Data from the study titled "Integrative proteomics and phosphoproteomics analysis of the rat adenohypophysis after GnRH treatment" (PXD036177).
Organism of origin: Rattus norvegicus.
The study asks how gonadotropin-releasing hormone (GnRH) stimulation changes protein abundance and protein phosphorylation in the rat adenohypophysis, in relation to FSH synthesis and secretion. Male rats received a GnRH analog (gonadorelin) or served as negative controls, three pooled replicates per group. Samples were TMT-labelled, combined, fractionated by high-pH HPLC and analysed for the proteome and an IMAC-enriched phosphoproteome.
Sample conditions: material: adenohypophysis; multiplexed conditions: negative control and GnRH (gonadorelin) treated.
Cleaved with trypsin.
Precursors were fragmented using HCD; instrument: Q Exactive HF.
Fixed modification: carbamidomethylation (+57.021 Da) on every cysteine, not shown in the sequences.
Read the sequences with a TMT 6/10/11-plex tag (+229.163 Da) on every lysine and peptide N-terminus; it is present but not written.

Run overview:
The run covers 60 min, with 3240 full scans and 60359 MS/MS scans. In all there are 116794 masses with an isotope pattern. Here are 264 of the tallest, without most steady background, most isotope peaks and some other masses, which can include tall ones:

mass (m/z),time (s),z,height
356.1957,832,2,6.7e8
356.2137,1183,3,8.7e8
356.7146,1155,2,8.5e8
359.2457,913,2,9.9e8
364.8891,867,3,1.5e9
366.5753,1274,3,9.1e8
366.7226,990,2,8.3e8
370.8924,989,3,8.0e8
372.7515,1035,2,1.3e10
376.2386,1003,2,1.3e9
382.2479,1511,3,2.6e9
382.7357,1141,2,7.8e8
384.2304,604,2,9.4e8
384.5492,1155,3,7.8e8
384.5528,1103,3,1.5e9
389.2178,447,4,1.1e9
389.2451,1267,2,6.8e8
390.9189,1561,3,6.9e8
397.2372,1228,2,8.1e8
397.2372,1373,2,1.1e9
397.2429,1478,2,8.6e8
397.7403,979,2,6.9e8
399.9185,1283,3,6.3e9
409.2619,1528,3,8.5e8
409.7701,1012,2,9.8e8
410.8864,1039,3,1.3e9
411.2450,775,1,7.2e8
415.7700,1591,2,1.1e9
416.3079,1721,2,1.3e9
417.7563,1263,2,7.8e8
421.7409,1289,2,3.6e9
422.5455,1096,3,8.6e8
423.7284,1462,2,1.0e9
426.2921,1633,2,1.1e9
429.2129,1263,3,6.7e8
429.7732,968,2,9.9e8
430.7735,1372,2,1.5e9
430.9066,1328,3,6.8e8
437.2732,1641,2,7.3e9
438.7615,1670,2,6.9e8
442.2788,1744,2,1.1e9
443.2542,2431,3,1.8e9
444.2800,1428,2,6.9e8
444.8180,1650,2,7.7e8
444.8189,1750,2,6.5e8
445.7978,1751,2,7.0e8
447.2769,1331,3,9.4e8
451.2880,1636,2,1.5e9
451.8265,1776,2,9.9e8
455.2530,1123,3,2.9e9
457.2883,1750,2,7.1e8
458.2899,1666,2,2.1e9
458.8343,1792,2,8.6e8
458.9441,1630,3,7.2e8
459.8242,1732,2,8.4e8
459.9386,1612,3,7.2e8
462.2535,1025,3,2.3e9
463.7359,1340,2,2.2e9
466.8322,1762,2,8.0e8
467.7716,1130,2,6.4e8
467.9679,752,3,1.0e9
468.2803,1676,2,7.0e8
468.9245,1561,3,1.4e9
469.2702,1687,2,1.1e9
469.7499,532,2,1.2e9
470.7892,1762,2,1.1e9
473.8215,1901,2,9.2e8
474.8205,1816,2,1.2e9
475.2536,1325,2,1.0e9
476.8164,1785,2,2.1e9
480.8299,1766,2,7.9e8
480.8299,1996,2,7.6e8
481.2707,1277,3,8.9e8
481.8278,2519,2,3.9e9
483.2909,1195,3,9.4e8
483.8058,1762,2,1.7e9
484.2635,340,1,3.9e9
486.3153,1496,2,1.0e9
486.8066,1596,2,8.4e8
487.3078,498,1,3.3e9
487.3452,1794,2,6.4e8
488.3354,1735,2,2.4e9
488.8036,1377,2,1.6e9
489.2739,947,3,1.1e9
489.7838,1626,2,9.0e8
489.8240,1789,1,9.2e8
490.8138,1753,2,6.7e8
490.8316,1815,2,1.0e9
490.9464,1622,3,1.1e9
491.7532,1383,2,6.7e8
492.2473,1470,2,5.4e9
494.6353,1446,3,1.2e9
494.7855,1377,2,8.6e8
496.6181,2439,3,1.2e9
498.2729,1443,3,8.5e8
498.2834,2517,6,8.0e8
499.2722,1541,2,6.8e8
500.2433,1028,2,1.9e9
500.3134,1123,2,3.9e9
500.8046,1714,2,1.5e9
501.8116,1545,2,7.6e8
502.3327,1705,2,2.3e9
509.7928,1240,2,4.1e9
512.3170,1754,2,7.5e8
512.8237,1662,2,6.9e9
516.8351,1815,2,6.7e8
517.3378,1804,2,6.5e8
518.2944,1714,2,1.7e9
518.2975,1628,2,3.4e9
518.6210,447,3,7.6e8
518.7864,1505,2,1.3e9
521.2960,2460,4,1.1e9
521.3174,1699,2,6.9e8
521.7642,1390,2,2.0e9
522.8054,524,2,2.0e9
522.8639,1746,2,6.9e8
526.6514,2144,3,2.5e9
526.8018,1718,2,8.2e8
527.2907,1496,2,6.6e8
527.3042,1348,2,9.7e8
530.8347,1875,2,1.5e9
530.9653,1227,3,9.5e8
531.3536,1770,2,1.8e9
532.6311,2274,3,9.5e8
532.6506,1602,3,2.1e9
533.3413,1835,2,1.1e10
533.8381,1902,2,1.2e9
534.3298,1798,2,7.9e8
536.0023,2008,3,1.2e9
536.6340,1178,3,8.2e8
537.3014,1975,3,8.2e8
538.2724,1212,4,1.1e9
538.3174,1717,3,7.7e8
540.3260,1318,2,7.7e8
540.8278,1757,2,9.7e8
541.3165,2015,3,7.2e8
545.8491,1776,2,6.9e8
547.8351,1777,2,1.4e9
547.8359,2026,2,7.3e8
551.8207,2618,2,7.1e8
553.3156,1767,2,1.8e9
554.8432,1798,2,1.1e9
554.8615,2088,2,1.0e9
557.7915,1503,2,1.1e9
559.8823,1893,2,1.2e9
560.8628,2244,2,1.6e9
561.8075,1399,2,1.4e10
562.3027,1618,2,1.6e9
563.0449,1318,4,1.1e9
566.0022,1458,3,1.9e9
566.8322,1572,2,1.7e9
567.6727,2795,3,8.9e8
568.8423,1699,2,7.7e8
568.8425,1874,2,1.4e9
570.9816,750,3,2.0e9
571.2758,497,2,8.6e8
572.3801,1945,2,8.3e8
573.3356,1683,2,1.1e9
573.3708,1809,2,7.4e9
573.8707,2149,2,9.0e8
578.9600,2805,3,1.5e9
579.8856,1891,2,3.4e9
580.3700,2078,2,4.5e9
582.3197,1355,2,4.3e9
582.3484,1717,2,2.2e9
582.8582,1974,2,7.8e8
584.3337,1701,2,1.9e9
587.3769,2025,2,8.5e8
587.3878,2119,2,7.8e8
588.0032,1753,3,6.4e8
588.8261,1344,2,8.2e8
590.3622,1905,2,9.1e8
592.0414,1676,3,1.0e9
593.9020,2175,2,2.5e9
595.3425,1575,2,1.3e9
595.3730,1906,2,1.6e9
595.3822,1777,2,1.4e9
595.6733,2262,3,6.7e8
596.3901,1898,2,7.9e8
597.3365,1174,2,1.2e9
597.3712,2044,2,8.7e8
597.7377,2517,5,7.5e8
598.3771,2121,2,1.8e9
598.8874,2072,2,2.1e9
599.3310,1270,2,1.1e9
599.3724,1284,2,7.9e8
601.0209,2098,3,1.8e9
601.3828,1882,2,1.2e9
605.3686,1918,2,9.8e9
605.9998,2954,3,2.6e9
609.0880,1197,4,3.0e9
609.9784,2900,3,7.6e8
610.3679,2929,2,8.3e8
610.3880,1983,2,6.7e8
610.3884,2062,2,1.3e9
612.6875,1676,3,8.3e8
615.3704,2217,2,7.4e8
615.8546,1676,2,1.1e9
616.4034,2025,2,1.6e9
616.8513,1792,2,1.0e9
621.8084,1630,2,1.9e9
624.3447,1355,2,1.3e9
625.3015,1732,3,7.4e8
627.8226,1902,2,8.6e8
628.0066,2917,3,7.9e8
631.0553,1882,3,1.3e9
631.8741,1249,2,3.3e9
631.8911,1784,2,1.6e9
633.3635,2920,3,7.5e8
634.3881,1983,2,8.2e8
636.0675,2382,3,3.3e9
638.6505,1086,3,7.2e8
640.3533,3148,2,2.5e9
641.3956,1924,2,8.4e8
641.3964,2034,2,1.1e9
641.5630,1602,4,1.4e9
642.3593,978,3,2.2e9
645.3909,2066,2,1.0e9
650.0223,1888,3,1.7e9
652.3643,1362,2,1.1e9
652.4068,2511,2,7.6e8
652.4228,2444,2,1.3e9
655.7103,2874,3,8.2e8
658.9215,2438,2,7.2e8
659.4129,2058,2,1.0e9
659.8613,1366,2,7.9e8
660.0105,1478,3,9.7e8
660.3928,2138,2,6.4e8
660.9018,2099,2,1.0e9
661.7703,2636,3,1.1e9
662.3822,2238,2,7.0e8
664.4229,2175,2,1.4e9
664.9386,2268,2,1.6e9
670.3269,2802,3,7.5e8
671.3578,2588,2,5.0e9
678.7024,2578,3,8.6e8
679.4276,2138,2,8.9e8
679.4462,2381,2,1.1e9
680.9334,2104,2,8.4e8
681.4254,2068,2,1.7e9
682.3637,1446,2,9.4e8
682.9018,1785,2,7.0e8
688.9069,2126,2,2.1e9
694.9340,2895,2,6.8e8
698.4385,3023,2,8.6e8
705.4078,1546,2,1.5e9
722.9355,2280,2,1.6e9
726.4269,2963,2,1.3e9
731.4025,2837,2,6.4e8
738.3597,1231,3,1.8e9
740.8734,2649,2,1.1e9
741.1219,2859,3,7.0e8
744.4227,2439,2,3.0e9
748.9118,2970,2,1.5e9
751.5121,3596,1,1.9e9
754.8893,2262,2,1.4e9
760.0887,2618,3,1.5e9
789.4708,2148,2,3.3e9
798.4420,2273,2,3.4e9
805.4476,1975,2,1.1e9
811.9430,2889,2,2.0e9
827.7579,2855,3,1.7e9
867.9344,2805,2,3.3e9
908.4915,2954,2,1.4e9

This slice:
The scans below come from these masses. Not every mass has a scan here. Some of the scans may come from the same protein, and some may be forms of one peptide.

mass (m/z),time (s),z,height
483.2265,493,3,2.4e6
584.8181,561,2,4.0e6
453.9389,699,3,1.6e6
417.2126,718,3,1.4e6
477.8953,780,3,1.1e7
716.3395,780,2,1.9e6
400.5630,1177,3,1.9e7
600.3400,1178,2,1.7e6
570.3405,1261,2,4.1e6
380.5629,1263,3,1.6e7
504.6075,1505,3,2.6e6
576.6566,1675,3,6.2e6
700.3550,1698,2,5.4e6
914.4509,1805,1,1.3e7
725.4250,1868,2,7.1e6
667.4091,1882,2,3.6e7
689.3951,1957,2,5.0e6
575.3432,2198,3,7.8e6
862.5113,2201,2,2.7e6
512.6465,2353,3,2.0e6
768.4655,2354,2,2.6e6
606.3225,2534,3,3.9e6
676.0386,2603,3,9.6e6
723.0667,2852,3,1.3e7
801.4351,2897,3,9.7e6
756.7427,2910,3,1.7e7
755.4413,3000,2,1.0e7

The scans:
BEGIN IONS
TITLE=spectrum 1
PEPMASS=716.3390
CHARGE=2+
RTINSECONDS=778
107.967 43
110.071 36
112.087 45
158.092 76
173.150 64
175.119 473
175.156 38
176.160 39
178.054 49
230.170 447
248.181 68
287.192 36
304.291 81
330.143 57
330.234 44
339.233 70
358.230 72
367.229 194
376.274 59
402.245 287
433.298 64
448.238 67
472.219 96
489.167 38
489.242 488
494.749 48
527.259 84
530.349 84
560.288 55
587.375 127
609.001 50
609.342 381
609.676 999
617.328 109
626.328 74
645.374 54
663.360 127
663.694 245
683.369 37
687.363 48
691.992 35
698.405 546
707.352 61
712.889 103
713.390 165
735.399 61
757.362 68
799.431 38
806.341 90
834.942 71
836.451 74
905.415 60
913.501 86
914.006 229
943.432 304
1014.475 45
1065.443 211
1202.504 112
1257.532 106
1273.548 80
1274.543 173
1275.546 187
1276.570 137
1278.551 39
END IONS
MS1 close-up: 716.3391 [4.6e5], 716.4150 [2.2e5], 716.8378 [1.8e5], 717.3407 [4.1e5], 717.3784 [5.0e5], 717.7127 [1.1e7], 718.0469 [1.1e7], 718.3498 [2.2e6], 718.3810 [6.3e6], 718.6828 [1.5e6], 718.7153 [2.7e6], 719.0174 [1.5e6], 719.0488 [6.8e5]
Top hit: HCVMADAAGDR (99%)
Peak annotations: 110.071 -> immonium H, 112.087 -> immonium R-17, 158.092 -> y1-17, 175.119 -> y1, 230.170 -> intact tag, 330.143 -> y3-17, 339.233 -> a1, 367.229 -> b1, 472.219 -> b6^2, 489.242 -> y5, 527.259 -> b2, 626.328 -> b3, 757.362 -> b4, 806.341 -> y8, 905.415 -> y9, 943.432 -> b6, 1014.475 -> b7, 1065.443 -> y10

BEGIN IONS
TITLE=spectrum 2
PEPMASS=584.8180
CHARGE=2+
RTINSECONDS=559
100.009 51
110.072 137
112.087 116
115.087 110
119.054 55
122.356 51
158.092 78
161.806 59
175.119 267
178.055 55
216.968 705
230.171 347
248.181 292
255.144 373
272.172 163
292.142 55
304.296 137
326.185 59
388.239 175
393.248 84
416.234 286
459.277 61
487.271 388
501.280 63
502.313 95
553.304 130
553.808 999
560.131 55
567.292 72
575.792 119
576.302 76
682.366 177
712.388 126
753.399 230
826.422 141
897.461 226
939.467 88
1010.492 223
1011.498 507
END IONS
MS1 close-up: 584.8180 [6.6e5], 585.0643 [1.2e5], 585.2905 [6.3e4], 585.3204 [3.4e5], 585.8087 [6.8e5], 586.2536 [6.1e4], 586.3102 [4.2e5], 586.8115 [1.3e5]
Top hit: GEAPQNAPR (99%)
Peak annotations: 112.087 -> immonium R-17, 158.092 -> y1-17, 175.119 -> y1, 230.171 -> intact tag, 255.144 -> y2-17, 272.172 -> y2, 326.185 -> y3-17, 388.239 -> a2, 416.234 -> b2, 459.277 -> a3, 487.271 -> b3, 576.302 -> precursor-17^2, 682.366 -> y6, 712.388 -> b5, 753.399 -> y7, 826.422 -> b6, 897.461 -> b7

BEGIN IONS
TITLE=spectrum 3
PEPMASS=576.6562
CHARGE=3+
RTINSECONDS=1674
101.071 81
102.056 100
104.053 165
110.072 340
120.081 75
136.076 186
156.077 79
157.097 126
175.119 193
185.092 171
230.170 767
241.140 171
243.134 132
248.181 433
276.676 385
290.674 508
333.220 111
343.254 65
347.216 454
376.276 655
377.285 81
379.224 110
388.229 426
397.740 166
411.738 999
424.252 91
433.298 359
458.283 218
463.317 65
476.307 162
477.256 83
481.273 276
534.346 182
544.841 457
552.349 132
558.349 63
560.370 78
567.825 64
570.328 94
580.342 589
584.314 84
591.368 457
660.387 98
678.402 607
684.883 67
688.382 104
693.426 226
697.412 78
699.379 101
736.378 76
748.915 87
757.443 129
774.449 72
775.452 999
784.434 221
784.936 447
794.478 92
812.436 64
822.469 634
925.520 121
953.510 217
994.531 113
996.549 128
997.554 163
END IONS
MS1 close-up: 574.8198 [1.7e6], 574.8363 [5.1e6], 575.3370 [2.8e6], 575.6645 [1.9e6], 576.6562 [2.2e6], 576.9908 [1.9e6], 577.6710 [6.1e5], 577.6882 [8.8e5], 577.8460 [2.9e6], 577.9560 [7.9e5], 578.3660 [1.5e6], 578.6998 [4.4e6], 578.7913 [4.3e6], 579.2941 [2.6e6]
Top hit: GHGVLEMPSGTGK (99%)
Peak annotations: 102.056 -> immonium E, 104.053 -> immonium M, 110.072 -> immonium H, 157.097 -> internal GV, 185.092 -> internal PS, 230.170 -> intact tag, 241.140 -> b3^2, 243.134 -> internal LE, 290.674 -> b4^2, 347.216 -> b5^2, 376.276 -> y1, 379.224 -> y6-18^2, 388.229 -> y6^2, 411.738 -> b6^2, 424.252 -> b2, 433.298 -> y2, 477.256 -> b7^2, 481.273 -> b3, 534.346 -> y3, 552.349 -> a4, 580.342 -> b4, 591.368 -> y4, 660.387 -> y5-18, 678.402 -> y5, 693.426 -> b5, 757.443 -> y6-18, 775.452 -> y6, 794.478 -> a6, 822.469 -> b6, 925.520 -> a7, 953.510 -> b7

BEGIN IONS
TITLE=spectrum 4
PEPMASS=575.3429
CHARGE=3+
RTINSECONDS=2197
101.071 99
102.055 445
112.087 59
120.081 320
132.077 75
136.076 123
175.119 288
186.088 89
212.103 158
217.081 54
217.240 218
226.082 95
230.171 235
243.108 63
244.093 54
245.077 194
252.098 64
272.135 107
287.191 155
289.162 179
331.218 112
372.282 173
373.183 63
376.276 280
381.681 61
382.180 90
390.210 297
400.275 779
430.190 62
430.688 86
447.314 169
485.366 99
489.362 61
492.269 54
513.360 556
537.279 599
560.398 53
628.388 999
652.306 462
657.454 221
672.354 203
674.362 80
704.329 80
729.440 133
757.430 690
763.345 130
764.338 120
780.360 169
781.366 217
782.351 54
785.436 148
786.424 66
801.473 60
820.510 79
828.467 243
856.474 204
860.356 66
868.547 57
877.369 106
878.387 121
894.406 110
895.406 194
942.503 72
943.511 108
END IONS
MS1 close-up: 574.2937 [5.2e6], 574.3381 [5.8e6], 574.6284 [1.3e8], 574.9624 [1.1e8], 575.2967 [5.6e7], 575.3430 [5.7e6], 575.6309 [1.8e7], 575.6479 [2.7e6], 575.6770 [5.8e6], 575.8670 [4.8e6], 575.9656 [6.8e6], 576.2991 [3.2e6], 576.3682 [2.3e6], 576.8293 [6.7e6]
Top hit: AQENIAPNPLAK (90%)
Peak annotations: 101.071 -> immonium Q, 102.055 -> immonium E, 230.171 -> intact tag, 376.276 -> y1, 447.314 -> y2, 560.398 -> y3, 657.454 -> y4, 672.354 -> b4, 785.436 -> b5, 856.474 -> b6, 868.547 -> y6
Likely also present: GLIDEANQDFTNR, 3+, precursor 574.63. Ions: 175.119 -> y1, 289.162 -> y2, 390.210 -> y3, 400.275 -> b2, 513.360 -> b3, 537.279 -> y4, 628.388 -> b4, 652.306 -> y5, 757.430 -> b5, 780.360 -> y6, 828.467 -> b6, 894.406 -> y7

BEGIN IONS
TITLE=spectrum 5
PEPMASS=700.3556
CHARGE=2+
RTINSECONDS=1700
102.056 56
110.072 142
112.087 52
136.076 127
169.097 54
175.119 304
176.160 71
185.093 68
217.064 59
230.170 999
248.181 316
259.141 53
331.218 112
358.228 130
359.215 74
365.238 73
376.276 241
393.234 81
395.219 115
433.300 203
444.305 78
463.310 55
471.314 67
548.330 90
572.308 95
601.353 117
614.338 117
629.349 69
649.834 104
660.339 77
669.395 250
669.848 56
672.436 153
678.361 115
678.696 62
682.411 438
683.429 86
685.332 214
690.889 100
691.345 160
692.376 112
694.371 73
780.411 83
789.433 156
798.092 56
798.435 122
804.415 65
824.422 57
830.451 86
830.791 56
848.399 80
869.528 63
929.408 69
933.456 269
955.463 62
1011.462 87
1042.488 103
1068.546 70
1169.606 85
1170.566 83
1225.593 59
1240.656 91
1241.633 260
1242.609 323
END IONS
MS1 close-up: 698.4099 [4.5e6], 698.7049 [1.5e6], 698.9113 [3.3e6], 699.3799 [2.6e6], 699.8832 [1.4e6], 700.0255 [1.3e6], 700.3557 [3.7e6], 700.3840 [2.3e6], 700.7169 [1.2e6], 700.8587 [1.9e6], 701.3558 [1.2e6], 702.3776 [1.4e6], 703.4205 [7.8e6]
Top hit: QLCGCYLTR (90%)
Peak annotations: 112.087 -> immonium R-17, 136.076 -> immonium Y, 175.119 -> y1, 230.170 -> intact tag, 259.141 -> y2-17, 358.228 -> b1, 471.314 -> b2, 691.345 -> precursor-18^2, 848.399 -> b5, 929.408 -> y7, 1011.462 -> b6, 1042.488 -> y8, 1225.593 -> b8

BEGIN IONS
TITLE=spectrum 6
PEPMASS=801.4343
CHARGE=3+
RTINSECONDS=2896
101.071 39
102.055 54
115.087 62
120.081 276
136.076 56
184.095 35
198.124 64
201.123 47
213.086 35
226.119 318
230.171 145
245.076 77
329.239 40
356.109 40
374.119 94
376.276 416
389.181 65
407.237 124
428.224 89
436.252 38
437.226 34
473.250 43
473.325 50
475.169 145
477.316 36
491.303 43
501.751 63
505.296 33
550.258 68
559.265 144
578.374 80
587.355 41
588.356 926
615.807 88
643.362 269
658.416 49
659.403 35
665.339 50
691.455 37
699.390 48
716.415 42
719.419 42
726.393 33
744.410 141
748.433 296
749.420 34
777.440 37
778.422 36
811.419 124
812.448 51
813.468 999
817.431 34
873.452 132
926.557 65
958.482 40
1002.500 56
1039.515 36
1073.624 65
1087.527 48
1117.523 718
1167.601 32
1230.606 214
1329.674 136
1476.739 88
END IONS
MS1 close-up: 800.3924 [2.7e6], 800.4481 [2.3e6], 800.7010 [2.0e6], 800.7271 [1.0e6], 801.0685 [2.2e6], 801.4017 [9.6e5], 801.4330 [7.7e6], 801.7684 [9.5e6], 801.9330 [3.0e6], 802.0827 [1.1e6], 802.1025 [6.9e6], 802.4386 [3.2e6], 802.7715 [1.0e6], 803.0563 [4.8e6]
Top hit: DQGLTEEDIVFLPQPDK (99%)
Peak annotations: 101.071 -> immonium Q, 102.055 -> immonium E, 120.081 -> immonium F, 198.124 -> internal PQ-28, 213.086 -> internal PD, 226.119 -> internal PQ, 230.171 -> intact tag, 245.076 -> internal ED, 356.109 -> internal EED-18, 374.119 -> internal EED, 376.276 -> y1, 407.237 -> y5^2, 475.169 -> internal TEED, 491.303 -> y2, 588.356 -> y3, 643.362 -> b4, 699.390 -> y4-17, 716.415 -> y4, 726.393 -> b5-18, 744.410 -> b5, 813.468 -> y5, 873.452 -> b6, 926.557 -> y6, 1002.500 -> b7, 1073.624 -> y7, 1117.523 -> b8, 1230.606 -> b9, 1329.674 -> b10, 1476.739 -> b11

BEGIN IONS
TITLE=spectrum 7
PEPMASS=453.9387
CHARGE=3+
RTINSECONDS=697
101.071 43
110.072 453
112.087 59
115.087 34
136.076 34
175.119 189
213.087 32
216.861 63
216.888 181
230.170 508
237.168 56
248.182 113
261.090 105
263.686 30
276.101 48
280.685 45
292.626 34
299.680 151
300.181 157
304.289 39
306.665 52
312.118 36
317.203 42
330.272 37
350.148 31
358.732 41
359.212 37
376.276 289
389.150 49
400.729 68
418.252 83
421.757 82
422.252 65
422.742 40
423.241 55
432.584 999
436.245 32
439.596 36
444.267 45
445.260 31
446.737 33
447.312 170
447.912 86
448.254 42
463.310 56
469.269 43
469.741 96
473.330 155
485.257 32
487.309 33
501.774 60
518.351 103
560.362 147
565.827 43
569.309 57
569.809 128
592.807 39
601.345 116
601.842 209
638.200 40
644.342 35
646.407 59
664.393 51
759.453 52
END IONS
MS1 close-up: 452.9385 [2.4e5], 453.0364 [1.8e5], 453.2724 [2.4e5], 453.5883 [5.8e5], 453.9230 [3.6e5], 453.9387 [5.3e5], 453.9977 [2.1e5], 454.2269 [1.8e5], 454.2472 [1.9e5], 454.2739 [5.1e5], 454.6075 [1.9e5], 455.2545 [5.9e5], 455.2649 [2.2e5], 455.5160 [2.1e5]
Top hit: STPERPSK (90%)
Peak annotations: 112.087 -> immonium R-17, 230.170 -> intact tag, 280.685 -> y3^2, 317.203 -> b1, 358.732 -> y4^2, 376.276 -> y1, 400.729 -> b5^2, 418.252 -> b2, 463.310 -> y2, 487.309 -> a3, 560.362 -> y3, 644.342 -> b4

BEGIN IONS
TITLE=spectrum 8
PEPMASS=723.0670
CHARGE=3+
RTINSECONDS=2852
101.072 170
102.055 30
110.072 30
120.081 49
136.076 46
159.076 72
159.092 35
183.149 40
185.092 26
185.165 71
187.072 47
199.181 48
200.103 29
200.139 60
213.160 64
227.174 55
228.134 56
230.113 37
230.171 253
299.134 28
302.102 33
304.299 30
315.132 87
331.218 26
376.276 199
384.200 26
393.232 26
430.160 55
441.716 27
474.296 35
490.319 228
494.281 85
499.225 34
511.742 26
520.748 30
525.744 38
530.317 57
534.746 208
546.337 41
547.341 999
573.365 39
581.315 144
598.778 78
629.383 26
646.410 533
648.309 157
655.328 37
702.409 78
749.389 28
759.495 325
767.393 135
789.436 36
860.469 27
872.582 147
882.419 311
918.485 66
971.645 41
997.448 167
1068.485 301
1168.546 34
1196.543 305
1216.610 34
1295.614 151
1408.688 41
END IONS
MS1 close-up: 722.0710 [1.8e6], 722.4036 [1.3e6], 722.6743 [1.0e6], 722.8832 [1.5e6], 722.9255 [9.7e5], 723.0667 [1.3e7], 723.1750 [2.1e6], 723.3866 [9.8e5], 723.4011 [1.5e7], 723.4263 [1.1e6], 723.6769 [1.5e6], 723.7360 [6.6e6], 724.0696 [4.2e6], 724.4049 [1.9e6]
Top hit: TYSWDN(deam)AQVLLVGNK (95%) / TYSWDN(deam)AQVILVGNK (5%)
Peak annotations (first sequence): 101.072 -> immonium Q, 136.076 -> immonium Y, 159.076 -> internal N(deam)A-28, 159.092 -> immonium W, 185.165 -> internal VL-28, 187.072 -> internal N(deam)A, 199.181 -> internal LL-28, 200.103 -> internal AQ, 200.139 -> internal QV-28, 213.160 -> internal VL, 227.174 -> internal LL, 228.134 -> internal QV, 230.171 -> intact tag, 315.132 -> internal N(deam)AQ, 331.218 -> b1, 376.276 -> y1, 430.160 -> internal DN(deam)AQ, 490.319 -> y2, 494.281 -> b2, 530.317 -> y3-17, 547.341 -> y3, 581.315 -> b3, 629.383 -> y4-17, 646.410 -> y4, 749.389 -> b4-18, 759.495 -> y5, 767.393 -> b4, 872.582 -> y6, 882.419 -> b5, 971.645 -> y7, 997.448 -> b6, 1068.485 -> b7, 1168.546 -> a8, 1196.543 -> b8, 1295.614 -> b9, 1408.688 -> b10

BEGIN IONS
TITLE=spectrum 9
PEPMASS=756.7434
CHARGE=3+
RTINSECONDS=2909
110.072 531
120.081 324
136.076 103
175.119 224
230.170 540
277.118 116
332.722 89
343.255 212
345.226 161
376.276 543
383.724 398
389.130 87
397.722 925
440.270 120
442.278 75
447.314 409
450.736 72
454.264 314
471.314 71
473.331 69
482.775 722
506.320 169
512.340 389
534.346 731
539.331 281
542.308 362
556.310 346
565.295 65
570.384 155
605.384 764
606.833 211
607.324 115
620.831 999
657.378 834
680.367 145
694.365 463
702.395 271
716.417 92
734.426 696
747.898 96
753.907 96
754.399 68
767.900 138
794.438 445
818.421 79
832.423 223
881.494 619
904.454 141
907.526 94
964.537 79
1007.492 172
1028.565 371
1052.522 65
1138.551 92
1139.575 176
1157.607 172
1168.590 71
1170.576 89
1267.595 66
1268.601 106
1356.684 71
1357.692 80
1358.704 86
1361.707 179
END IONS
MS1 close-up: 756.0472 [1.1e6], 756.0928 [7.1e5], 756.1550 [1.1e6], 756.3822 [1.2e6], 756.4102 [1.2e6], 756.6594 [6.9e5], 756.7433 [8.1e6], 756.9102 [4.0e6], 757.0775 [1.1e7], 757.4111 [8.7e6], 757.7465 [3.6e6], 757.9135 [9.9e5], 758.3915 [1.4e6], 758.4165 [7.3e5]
Top hit: LQADHLGFEFFEASAK (50%) / QLADHLGFEFFEASAK (25%)
Peak annotations (first sequence): 110.072 -> immonium H, 120.081 -> immonium F, 230.170 -> intact tag, 277.118 -> internal FE, 343.255 -> b1, 376.276 -> y1, 397.722 -> b5^2, 447.314 -> y2, 454.264 -> b6^2, 471.314 -> b2, 482.775 -> b7^2, 534.346 -> y3, 556.310 -> b8^2, 605.384 -> y4, 620.831 -> b9^2, 657.378 -> b4, 694.365 -> b10^2, 716.417 -> y5-18, 734.426 -> y5, 767.900 -> b11^2, 794.438 -> b5, 832.423 -> b12^2, 881.494 -> y6, 907.526 -> b6, 964.537 -> b7, 1028.565 -> y7, 1157.607 -> y8, 1361.707 -> y10

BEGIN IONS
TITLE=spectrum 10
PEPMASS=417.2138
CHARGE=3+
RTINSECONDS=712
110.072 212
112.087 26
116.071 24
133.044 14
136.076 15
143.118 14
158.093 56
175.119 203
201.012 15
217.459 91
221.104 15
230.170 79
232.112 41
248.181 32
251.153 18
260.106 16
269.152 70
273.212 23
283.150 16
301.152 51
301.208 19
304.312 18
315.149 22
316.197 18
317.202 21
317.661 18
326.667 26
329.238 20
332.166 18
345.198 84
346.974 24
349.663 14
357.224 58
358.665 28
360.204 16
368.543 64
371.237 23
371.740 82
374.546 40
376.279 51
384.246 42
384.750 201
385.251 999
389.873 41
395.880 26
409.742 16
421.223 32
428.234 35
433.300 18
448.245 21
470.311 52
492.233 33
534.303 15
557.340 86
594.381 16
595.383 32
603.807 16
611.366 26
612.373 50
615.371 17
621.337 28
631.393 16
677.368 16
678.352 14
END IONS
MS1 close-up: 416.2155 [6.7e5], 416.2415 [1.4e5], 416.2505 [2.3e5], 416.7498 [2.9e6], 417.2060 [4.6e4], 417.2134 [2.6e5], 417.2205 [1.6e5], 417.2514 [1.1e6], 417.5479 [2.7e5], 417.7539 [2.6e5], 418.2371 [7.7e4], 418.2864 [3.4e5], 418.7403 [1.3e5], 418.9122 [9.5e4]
Top hit: DM(ox)HSLVM(ox)R (99%)
Peak annotations: 110.072 -> immonium H, 112.087 -> immonium R-17, 158.093 -> y1-17, 175.119 -> y1, 230.170 -> intact tag, 315.149 -> b3^2, 317.202 -> a1, 345.198 -> b1, 349.663 -> b4-18^2, 357.224 -> y3-64, 358.665 -> b4^2, 395.880 -> precursor-64^3, 421.223 -> y3, 428.234 -> b2-64, 470.311 -> y4-64, 492.233 -> b2, 534.303 -> y4, 557.340 -> y5-64, 621.337 -> y5

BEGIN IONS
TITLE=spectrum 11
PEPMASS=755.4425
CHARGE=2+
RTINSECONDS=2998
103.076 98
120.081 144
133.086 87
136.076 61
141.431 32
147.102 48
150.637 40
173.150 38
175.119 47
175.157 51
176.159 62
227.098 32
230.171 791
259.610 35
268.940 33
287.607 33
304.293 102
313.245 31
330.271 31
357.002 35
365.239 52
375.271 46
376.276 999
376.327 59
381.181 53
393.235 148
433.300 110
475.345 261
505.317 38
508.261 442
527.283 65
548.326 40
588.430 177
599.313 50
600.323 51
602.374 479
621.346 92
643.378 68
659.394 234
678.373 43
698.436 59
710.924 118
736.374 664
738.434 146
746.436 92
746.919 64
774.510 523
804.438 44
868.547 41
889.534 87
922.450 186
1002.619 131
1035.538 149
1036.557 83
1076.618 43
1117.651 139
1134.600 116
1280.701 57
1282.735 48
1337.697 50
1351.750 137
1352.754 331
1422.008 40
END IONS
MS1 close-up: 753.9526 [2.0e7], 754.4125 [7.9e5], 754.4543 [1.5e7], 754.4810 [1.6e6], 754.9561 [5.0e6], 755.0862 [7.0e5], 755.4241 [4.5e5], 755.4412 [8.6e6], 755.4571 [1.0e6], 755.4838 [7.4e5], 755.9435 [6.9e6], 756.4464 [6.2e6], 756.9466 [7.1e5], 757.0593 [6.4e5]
Top hit: YDLDWLVK (99%)
Peak annotations: 136.076 -> immonium Y, 230.171 -> intact tag, 365.239 -> a1, 376.276 -> y1, 393.235 -> b1, 475.345 -> y2, 508.261 -> b2, 588.430 -> y3, 621.346 -> b3, 736.374 -> b4, 746.436 -> precursor-18^2, 774.510 -> y4, 889.534 -> y5, 922.450 -> b5, 1002.619 -> y6, 1035.538 -> b6, 1117.651 -> y7, 1134.600 -> b7

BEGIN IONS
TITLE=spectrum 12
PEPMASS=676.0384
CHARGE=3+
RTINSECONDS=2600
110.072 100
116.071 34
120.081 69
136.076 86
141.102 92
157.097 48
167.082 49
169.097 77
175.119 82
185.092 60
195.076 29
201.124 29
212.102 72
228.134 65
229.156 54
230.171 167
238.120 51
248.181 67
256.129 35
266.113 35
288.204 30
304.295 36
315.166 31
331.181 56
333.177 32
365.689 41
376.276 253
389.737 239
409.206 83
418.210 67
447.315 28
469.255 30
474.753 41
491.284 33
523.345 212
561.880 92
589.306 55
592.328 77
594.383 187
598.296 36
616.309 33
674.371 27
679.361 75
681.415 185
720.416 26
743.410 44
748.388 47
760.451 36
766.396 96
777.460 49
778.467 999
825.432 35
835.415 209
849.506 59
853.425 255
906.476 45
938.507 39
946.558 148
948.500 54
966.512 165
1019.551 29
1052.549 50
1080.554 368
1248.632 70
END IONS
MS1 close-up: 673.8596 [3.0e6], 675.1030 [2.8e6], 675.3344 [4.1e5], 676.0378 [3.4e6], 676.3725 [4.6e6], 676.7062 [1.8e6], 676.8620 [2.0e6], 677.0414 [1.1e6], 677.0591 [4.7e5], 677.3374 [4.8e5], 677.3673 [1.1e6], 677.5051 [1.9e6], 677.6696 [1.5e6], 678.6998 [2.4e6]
Top hit: GFGTSSSLNPAPSAFK (99%)
Peak annotations: 120.081 -> immonium F, 141.102 -> internal PA-28, 157.097 -> internal PS-28, 167.082 -> internal PS-18, 169.097 -> internal PA, 185.092 -> internal PS, 201.124 -> internal SL, 212.102 -> internal NP, 228.134 -> internal LN, 230.171 -> intact tag, 238.120 -> internal APS-18, 256.129 -> internal APS, 315.166 -> internal SLN, 376.276 -> y1, 389.737 -> y5^2, 491.284 -> b3, 523.345 -> y2, 592.328 -> b4, 594.383 -> y3, 679.361 -> b5, 681.415 -> y4, 748.388 -> b6-18, 760.451 -> y5-18, 766.396 -> b6, 778.467 -> y5, 825.432 -> a7, 835.415 -> b7-18, 849.506 -> y6, 853.425 -> b7, 946.558 -> y7, 948.500 -> b8-18, 966.512 -> b8, 1080.554 -> b9

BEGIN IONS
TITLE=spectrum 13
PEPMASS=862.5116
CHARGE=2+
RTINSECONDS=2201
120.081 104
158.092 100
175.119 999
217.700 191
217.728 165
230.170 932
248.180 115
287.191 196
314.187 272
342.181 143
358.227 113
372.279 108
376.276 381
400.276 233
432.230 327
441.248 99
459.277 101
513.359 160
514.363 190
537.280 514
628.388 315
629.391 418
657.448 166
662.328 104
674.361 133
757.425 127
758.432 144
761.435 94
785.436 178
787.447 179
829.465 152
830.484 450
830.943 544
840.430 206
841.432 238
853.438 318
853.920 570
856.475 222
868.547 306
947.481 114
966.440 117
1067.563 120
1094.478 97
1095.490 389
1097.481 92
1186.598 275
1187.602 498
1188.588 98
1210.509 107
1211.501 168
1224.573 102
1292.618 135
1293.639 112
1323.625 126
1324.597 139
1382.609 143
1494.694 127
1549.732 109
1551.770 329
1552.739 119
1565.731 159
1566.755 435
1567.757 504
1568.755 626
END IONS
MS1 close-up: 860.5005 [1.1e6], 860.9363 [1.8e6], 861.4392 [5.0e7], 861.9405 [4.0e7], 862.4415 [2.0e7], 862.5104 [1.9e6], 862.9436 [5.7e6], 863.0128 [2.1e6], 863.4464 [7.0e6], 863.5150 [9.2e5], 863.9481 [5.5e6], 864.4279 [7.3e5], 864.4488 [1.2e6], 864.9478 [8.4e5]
Same neutral mass as scan 4, at another charge and at about the same time. The peaks in common include scan 4's b5, b6, y1, y4 and y6.
Top hit: AQENIAPNPLAK (90%)
Peak annotations: 230.170 -> intact tag, 376.276 -> y1, 657.448 -> y4, 785.436 -> b5, 856.475 -> b6, 868.547 -> y6, 1067.563 -> b8

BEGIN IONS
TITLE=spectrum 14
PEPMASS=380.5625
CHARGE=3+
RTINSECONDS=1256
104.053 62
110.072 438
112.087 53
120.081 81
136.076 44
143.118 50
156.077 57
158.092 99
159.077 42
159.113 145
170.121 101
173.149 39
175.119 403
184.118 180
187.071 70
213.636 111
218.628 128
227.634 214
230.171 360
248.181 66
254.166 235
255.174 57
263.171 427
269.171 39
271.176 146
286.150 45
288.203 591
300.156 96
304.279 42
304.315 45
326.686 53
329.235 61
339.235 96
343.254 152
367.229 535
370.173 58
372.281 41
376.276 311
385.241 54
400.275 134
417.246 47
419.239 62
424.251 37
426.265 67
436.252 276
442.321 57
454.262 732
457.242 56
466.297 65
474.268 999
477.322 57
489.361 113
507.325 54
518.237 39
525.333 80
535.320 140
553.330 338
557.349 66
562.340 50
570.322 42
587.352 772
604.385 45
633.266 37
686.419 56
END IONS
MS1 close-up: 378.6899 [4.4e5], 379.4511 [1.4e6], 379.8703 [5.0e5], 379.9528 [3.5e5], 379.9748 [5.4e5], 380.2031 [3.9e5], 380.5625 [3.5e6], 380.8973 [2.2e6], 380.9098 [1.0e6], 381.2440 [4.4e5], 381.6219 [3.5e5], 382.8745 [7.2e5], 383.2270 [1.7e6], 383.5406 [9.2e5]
Top hit: HSVIGELR (99%)
Peak annotations: 110.072 -> immonium H, 112.087 -> immonium R-17, 158.092 -> y1-17, 159.077 -> internal GE-28, 175.119 -> y1, 184.118 -> b1^2, 187.071 -> internal GE, 218.628 -> b2-18^2, 227.634 -> b2^2, 230.171 -> intact tag, 271.176 -> y2-17, 288.203 -> y2, 300.156 -> internal IGE, 339.235 -> a1, 367.229 -> b1, 417.246 -> y3, 426.265 -> a2, 436.252 -> b2-18, 454.262 -> b2, 457.242 -> y4-17, 474.268 -> y4, 525.333 -> a3, 535.320 -> b3-18, 553.330 -> b3, 570.322 -> y5-17, 587.352 -> y5, 686.419 -> y6

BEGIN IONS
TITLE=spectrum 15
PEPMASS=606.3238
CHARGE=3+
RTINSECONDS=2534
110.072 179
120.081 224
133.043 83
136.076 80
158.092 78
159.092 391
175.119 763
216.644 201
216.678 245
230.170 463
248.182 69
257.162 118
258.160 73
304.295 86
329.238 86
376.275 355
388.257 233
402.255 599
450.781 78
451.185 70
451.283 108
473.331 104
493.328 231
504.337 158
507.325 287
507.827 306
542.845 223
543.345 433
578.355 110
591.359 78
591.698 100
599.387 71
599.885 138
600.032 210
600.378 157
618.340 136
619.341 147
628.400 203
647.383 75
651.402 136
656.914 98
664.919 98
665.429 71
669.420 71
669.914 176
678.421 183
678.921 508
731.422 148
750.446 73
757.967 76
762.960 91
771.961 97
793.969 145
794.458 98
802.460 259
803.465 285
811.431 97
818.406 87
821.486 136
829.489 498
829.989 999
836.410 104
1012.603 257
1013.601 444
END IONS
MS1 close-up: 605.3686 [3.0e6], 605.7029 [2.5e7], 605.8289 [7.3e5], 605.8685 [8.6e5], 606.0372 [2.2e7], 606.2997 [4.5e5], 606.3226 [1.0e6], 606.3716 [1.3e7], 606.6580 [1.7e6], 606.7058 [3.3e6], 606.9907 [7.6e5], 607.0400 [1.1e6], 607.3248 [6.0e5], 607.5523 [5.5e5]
Top hit: VPYCSVACFQK (90%)
Peak annotations: 120.081 -> immonium F, 133.043 -> immonium C(cam), 136.076 -> immonium Y, 230.170 -> intact tag, 329.238 -> b1, 376.275 -> y1, 504.337 -> y2, 651.402 -> y3, 811.431 -> y4, 818.406 -> b5-18, 836.410 -> b5

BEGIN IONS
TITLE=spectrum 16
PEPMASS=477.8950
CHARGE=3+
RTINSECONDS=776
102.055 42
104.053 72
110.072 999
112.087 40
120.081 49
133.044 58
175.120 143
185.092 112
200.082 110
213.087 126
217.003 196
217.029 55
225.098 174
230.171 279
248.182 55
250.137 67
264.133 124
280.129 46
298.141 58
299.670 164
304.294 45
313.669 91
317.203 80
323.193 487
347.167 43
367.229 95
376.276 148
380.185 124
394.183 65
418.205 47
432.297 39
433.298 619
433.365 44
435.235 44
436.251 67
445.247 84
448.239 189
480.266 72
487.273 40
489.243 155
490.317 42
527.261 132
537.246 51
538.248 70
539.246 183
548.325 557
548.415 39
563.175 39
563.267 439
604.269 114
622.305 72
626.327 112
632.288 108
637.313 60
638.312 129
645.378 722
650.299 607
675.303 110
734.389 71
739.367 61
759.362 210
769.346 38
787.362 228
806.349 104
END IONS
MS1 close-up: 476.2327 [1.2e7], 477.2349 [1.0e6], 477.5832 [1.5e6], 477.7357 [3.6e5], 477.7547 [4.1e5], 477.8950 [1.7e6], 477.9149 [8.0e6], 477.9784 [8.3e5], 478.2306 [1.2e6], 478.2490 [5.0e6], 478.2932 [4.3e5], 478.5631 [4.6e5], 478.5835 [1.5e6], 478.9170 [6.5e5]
The same neutral mass as scan 1, in a different charge state and at about the same time. The peaks in common include that scan's b1, b2, b3, y1, y5 and y8.
Top hit: HCVMADAAGDR (99%)
Peak annotations: 104.053 -> immonium M, 110.072 -> immonium H, 112.087 -> immonium R-17, 133.044 -> immonium C(cam), 175.120 -> y1, 230.171 -> intact tag, 264.133 -> b2^2, 313.669 -> b3^2, 347.167 -> y3, 367.229 -> b1, 418.205 -> y4, 489.243 -> y5, 527.261 -> b2, 604.269 -> y6, 626.327 -> b3, 675.303 -> y7, 739.367 -> b4-18, 806.349 -> y8

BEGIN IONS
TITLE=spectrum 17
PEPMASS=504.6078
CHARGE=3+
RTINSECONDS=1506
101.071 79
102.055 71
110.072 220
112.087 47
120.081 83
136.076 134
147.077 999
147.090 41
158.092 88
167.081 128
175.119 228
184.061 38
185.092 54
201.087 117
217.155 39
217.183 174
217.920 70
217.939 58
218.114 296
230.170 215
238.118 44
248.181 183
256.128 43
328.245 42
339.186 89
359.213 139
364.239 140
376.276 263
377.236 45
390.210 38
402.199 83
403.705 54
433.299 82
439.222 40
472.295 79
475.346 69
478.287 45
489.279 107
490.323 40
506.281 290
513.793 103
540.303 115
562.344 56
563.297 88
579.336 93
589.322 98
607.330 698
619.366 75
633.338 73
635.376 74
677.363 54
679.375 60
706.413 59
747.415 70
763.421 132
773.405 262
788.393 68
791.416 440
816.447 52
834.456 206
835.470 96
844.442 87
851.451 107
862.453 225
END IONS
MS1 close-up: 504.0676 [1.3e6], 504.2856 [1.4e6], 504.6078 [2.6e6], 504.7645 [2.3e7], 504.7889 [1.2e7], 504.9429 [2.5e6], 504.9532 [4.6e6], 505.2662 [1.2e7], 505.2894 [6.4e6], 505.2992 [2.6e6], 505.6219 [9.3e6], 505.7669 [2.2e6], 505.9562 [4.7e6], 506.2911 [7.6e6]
Top hit: FYHEACVK (99%)
Peak annotations: 102.055 -> immonium E, 110.072 -> immonium H, 120.081 -> immonium F, 136.076 -> immonium Y, 230.170 -> intact tag, 339.186 -> b3^2, 376.276 -> y1, 377.236 -> b1, 403.705 -> b4^2, 439.222 -> b5^2, 475.346 -> y2, 540.303 -> b2, 635.376 -> y3, 677.363 -> b3, 706.413 -> y4, 788.393 -> b4-18

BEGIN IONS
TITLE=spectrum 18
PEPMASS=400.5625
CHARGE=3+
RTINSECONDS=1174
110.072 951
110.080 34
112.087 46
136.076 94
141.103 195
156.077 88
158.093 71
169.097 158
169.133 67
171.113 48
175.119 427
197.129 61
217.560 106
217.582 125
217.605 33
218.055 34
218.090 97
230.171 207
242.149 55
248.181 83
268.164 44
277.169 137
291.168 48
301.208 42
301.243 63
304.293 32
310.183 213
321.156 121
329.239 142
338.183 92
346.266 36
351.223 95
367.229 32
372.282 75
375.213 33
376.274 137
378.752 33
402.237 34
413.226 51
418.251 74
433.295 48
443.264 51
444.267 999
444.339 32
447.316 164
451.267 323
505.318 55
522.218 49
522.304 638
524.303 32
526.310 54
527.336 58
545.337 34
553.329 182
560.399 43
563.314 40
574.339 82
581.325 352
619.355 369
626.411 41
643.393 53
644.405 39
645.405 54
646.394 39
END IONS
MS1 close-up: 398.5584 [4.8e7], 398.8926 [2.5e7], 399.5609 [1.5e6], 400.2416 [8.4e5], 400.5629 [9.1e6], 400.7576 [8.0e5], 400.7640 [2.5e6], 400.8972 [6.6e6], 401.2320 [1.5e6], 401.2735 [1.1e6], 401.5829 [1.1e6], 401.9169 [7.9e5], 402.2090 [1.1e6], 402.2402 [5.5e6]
Top hit: VDHPALYR (99%)
Peak annotations: 110.072 -> immonium H, 112.087 -> immonium R-17, 136.076 -> immonium Y, 141.103 -> internal PA-28, 158.093 -> y1-17, 169.097 -> internal PA, 175.119 -> y1, 230.171 -> intact tag, 291.168 -> b3^2, 301.243 -> a1, 310.183 -> y5^2, 321.156 -> y2-17, 329.239 -> b1, 338.183 -> y2, 375.213 -> b5^2, 444.267 -> b2, 451.267 -> y3, 522.304 -> y4, 553.329 -> a3, 563.314 -> b3-18, 581.325 -> b3, 619.355 -> y5

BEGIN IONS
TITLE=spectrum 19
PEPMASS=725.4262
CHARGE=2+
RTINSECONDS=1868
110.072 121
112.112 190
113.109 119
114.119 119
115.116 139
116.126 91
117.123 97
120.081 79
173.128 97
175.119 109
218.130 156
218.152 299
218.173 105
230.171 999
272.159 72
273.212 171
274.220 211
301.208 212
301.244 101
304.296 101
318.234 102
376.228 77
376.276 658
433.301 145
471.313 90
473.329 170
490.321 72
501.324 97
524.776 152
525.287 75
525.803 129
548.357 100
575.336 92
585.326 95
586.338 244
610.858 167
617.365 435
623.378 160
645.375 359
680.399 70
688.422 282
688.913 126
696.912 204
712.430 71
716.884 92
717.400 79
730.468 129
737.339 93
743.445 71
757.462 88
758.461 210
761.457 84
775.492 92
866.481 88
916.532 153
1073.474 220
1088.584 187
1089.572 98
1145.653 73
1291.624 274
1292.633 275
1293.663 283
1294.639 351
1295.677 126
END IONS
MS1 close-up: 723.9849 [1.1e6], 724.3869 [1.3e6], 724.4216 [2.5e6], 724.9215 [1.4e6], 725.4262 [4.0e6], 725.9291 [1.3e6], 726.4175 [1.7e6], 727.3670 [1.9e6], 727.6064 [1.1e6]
Top hit: none found

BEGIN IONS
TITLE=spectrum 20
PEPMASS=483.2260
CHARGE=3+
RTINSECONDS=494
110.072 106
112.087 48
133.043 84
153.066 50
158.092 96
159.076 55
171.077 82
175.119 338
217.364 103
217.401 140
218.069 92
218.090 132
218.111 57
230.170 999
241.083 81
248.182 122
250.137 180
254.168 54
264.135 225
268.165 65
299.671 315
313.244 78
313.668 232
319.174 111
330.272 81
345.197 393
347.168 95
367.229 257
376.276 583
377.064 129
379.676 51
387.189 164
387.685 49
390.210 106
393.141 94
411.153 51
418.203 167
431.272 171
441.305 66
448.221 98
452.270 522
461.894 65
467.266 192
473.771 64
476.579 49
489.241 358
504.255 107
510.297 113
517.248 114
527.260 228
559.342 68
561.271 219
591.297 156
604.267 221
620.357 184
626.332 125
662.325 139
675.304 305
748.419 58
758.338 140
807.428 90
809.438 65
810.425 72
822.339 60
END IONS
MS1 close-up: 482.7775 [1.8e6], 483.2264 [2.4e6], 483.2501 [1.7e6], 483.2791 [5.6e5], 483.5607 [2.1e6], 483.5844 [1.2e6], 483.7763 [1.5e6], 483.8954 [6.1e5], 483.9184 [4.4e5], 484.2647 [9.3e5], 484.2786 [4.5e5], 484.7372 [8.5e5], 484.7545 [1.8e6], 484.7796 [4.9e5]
Compared with scan 1, this peptide measures about 15.99 Da heavier. The peaks in common include that scan's b1, b2, b3, y1 and y5. Moved by the same mass: scan 1's y8 to 822.339.
Top hit: HCVM(ox)ADAAGDR (99%)
Peak annotations: 110.072 -> immonium H, 112.087 -> immonium R-17, 133.043 -> immonium C(cam), 158.092 -> y1-17, 175.119 -> y1, 230.170 -> intact tag, 264.135 -> b2^2, 313.668 -> b3^2, 347.168 -> y3, 367.229 -> b1, 387.189 -> b4^2, 418.203 -> y4, 461.894 -> precursor-64^3, 489.241 -> y5, 527.260 -> b2, 604.267 -> y6, 626.332 -> b3, 675.304 -> y7, 758.338 -> y8-64, 822.339 -> y8

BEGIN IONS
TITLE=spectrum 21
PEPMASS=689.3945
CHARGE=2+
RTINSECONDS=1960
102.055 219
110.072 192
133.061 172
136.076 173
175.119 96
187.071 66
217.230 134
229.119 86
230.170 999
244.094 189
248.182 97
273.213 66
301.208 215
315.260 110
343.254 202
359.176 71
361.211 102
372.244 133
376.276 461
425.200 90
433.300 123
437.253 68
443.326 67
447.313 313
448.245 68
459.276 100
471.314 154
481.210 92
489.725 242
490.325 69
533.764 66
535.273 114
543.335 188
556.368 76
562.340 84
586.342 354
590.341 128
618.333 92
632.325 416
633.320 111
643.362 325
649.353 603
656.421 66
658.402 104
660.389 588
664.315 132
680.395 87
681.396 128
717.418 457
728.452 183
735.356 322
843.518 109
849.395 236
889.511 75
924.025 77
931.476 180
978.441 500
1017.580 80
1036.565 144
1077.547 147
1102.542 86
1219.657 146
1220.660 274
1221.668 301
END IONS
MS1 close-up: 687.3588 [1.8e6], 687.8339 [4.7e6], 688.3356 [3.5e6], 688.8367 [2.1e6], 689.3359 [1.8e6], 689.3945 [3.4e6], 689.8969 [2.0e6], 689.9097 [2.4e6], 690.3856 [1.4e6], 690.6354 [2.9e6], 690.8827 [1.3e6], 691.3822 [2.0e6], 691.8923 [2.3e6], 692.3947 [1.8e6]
Top hit: MSSPLADAK (99%)
Peak annotations: 230.170 -> intact tag, 361.211 -> b1, 376.276 -> y1, 447.313 -> y2, 448.245 -> b2, 535.273 -> b3, 562.340 -> y3, 632.325 -> b4, 680.395 -> precursor-18^2, 728.452 -> y5-18, 843.518 -> y6, 931.476 -> b7, 1017.580 -> y8

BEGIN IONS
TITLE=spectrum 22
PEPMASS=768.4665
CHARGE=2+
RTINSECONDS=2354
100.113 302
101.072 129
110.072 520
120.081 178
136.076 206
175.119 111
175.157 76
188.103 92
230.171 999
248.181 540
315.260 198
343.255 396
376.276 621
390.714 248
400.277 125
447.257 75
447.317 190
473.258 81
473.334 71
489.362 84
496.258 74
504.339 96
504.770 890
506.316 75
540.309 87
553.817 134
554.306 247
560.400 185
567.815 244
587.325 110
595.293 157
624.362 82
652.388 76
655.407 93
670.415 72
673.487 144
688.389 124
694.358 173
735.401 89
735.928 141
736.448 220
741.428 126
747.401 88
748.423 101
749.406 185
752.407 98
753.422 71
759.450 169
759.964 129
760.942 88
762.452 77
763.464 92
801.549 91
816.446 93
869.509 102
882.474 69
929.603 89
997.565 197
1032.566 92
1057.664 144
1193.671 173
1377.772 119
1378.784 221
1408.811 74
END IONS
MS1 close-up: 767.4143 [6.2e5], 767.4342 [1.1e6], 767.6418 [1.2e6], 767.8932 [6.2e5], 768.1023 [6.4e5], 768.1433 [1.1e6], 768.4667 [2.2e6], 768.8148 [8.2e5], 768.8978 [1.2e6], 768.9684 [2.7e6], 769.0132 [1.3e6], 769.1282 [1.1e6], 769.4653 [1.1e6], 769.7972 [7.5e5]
Top hit: LGPSAYTLQK (99%)
Peak annotations: 101.072 -> immonium Q, 136.076 -> immonium Y, 230.171 -> intact tag, 315.260 -> a1, 343.255 -> b1, 376.276 -> y1, 400.277 -> b2, 504.339 -> y2, 655.407 -> b5, 759.450 -> precursor-18^2, 759.964 -> precursor-17^2, 1193.671 -> y9
Likely also present: LQQAAQQHIQQQLLAK, 3+, precursor 768.79. Ions: 560.400 -> y3, 673.487 -> y4, 869.509 -> b6, 929.603 -> y6, 997.565 -> b7, 1057.664 -> y7

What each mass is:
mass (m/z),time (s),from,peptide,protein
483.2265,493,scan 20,HCVM(ox)ADAAGDR,Ric8a
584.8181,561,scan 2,GEAPQNAPR,Triobp
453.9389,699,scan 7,STPERPSK,Triobp
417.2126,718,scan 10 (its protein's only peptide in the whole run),DM(ox)HSLVM(ox)R,Spryd7 (rests on one peptide)
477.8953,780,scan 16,HCVMADAAGDR,Ric8a
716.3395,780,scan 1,HCVMADAAGDR,Ric8a
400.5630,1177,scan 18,VDHPALYR,Trmu
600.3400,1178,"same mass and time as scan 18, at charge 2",VDHPALYR,Trmu
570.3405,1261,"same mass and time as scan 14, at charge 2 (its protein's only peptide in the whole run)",HSVIGELR,Syt13 (rests on one peptide)
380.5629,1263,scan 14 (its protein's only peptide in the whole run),HSVIGELR,Syt13 (rests on one peptide)
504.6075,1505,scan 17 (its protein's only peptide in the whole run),FYHEACVK,Nsd2 (rests on one peptide)
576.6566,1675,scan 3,GHGVLEMPSGTGK,Ercc2
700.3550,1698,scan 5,QLCGCYLTR,Tmlhe
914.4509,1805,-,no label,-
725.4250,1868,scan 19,no label,-
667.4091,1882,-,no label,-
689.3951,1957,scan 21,MSSPLADAK,Nup153
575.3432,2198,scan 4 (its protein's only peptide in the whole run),AQENIAPNPLAK,Oscp1 (rests on one peptide)
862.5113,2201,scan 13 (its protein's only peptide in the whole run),AQENIAPNPLAK,Oscp1 (rests on one peptide)
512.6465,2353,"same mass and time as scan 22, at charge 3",LGPSAYTLQK,Trmu
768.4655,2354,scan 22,LGPSAYTLQK,Trmu
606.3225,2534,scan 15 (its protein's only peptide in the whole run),VPYCSVACFQK,Zinc finger HIT domain-containing protein 3 (A6HHM7) (rests on one peptide)
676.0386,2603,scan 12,GFGTSSSLNPAPSAFK,Nup153
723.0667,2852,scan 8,TYSWDN(deam)AQVLLVGNK,Rab3a (or a close relative)
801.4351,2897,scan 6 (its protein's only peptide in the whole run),DQGLTEEDIVFLPQPDK,Ptgds (rests on one peptide)
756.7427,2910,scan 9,LQADHLGFEFFEASAK (only a guess),-
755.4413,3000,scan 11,YDLDWLVK,Tmlhe

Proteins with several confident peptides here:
- Scans 2 and 7: 2 peptides of TRIO and F-actin binding protein (Triobp, A0ABK0LC42). These scans cover residues 1615-1622 and 1737-1745 of its 2015 residues.
- Scans 5 and 11: 2 peptides of Trimethyllysine dioxygenase, mitochondrial (Tmlhe, Q91ZW6). These scans cover residues 128-135 and 399-407 of its 421 residues.
- Scans 12 and 21: 2 peptides of Nuclear pore complex protein Nup153 (Nup153, P49791). These scans cover residues 319-327 and 882-897 of its 1468 residues.
- Scans 18 and 22: 2 peptides of Mitochondrial tRNA-specific 2-thiouridylase 1 (Trmu, B1WC37). These scans cover residues 319-326 and 410-419 of its 441 residues.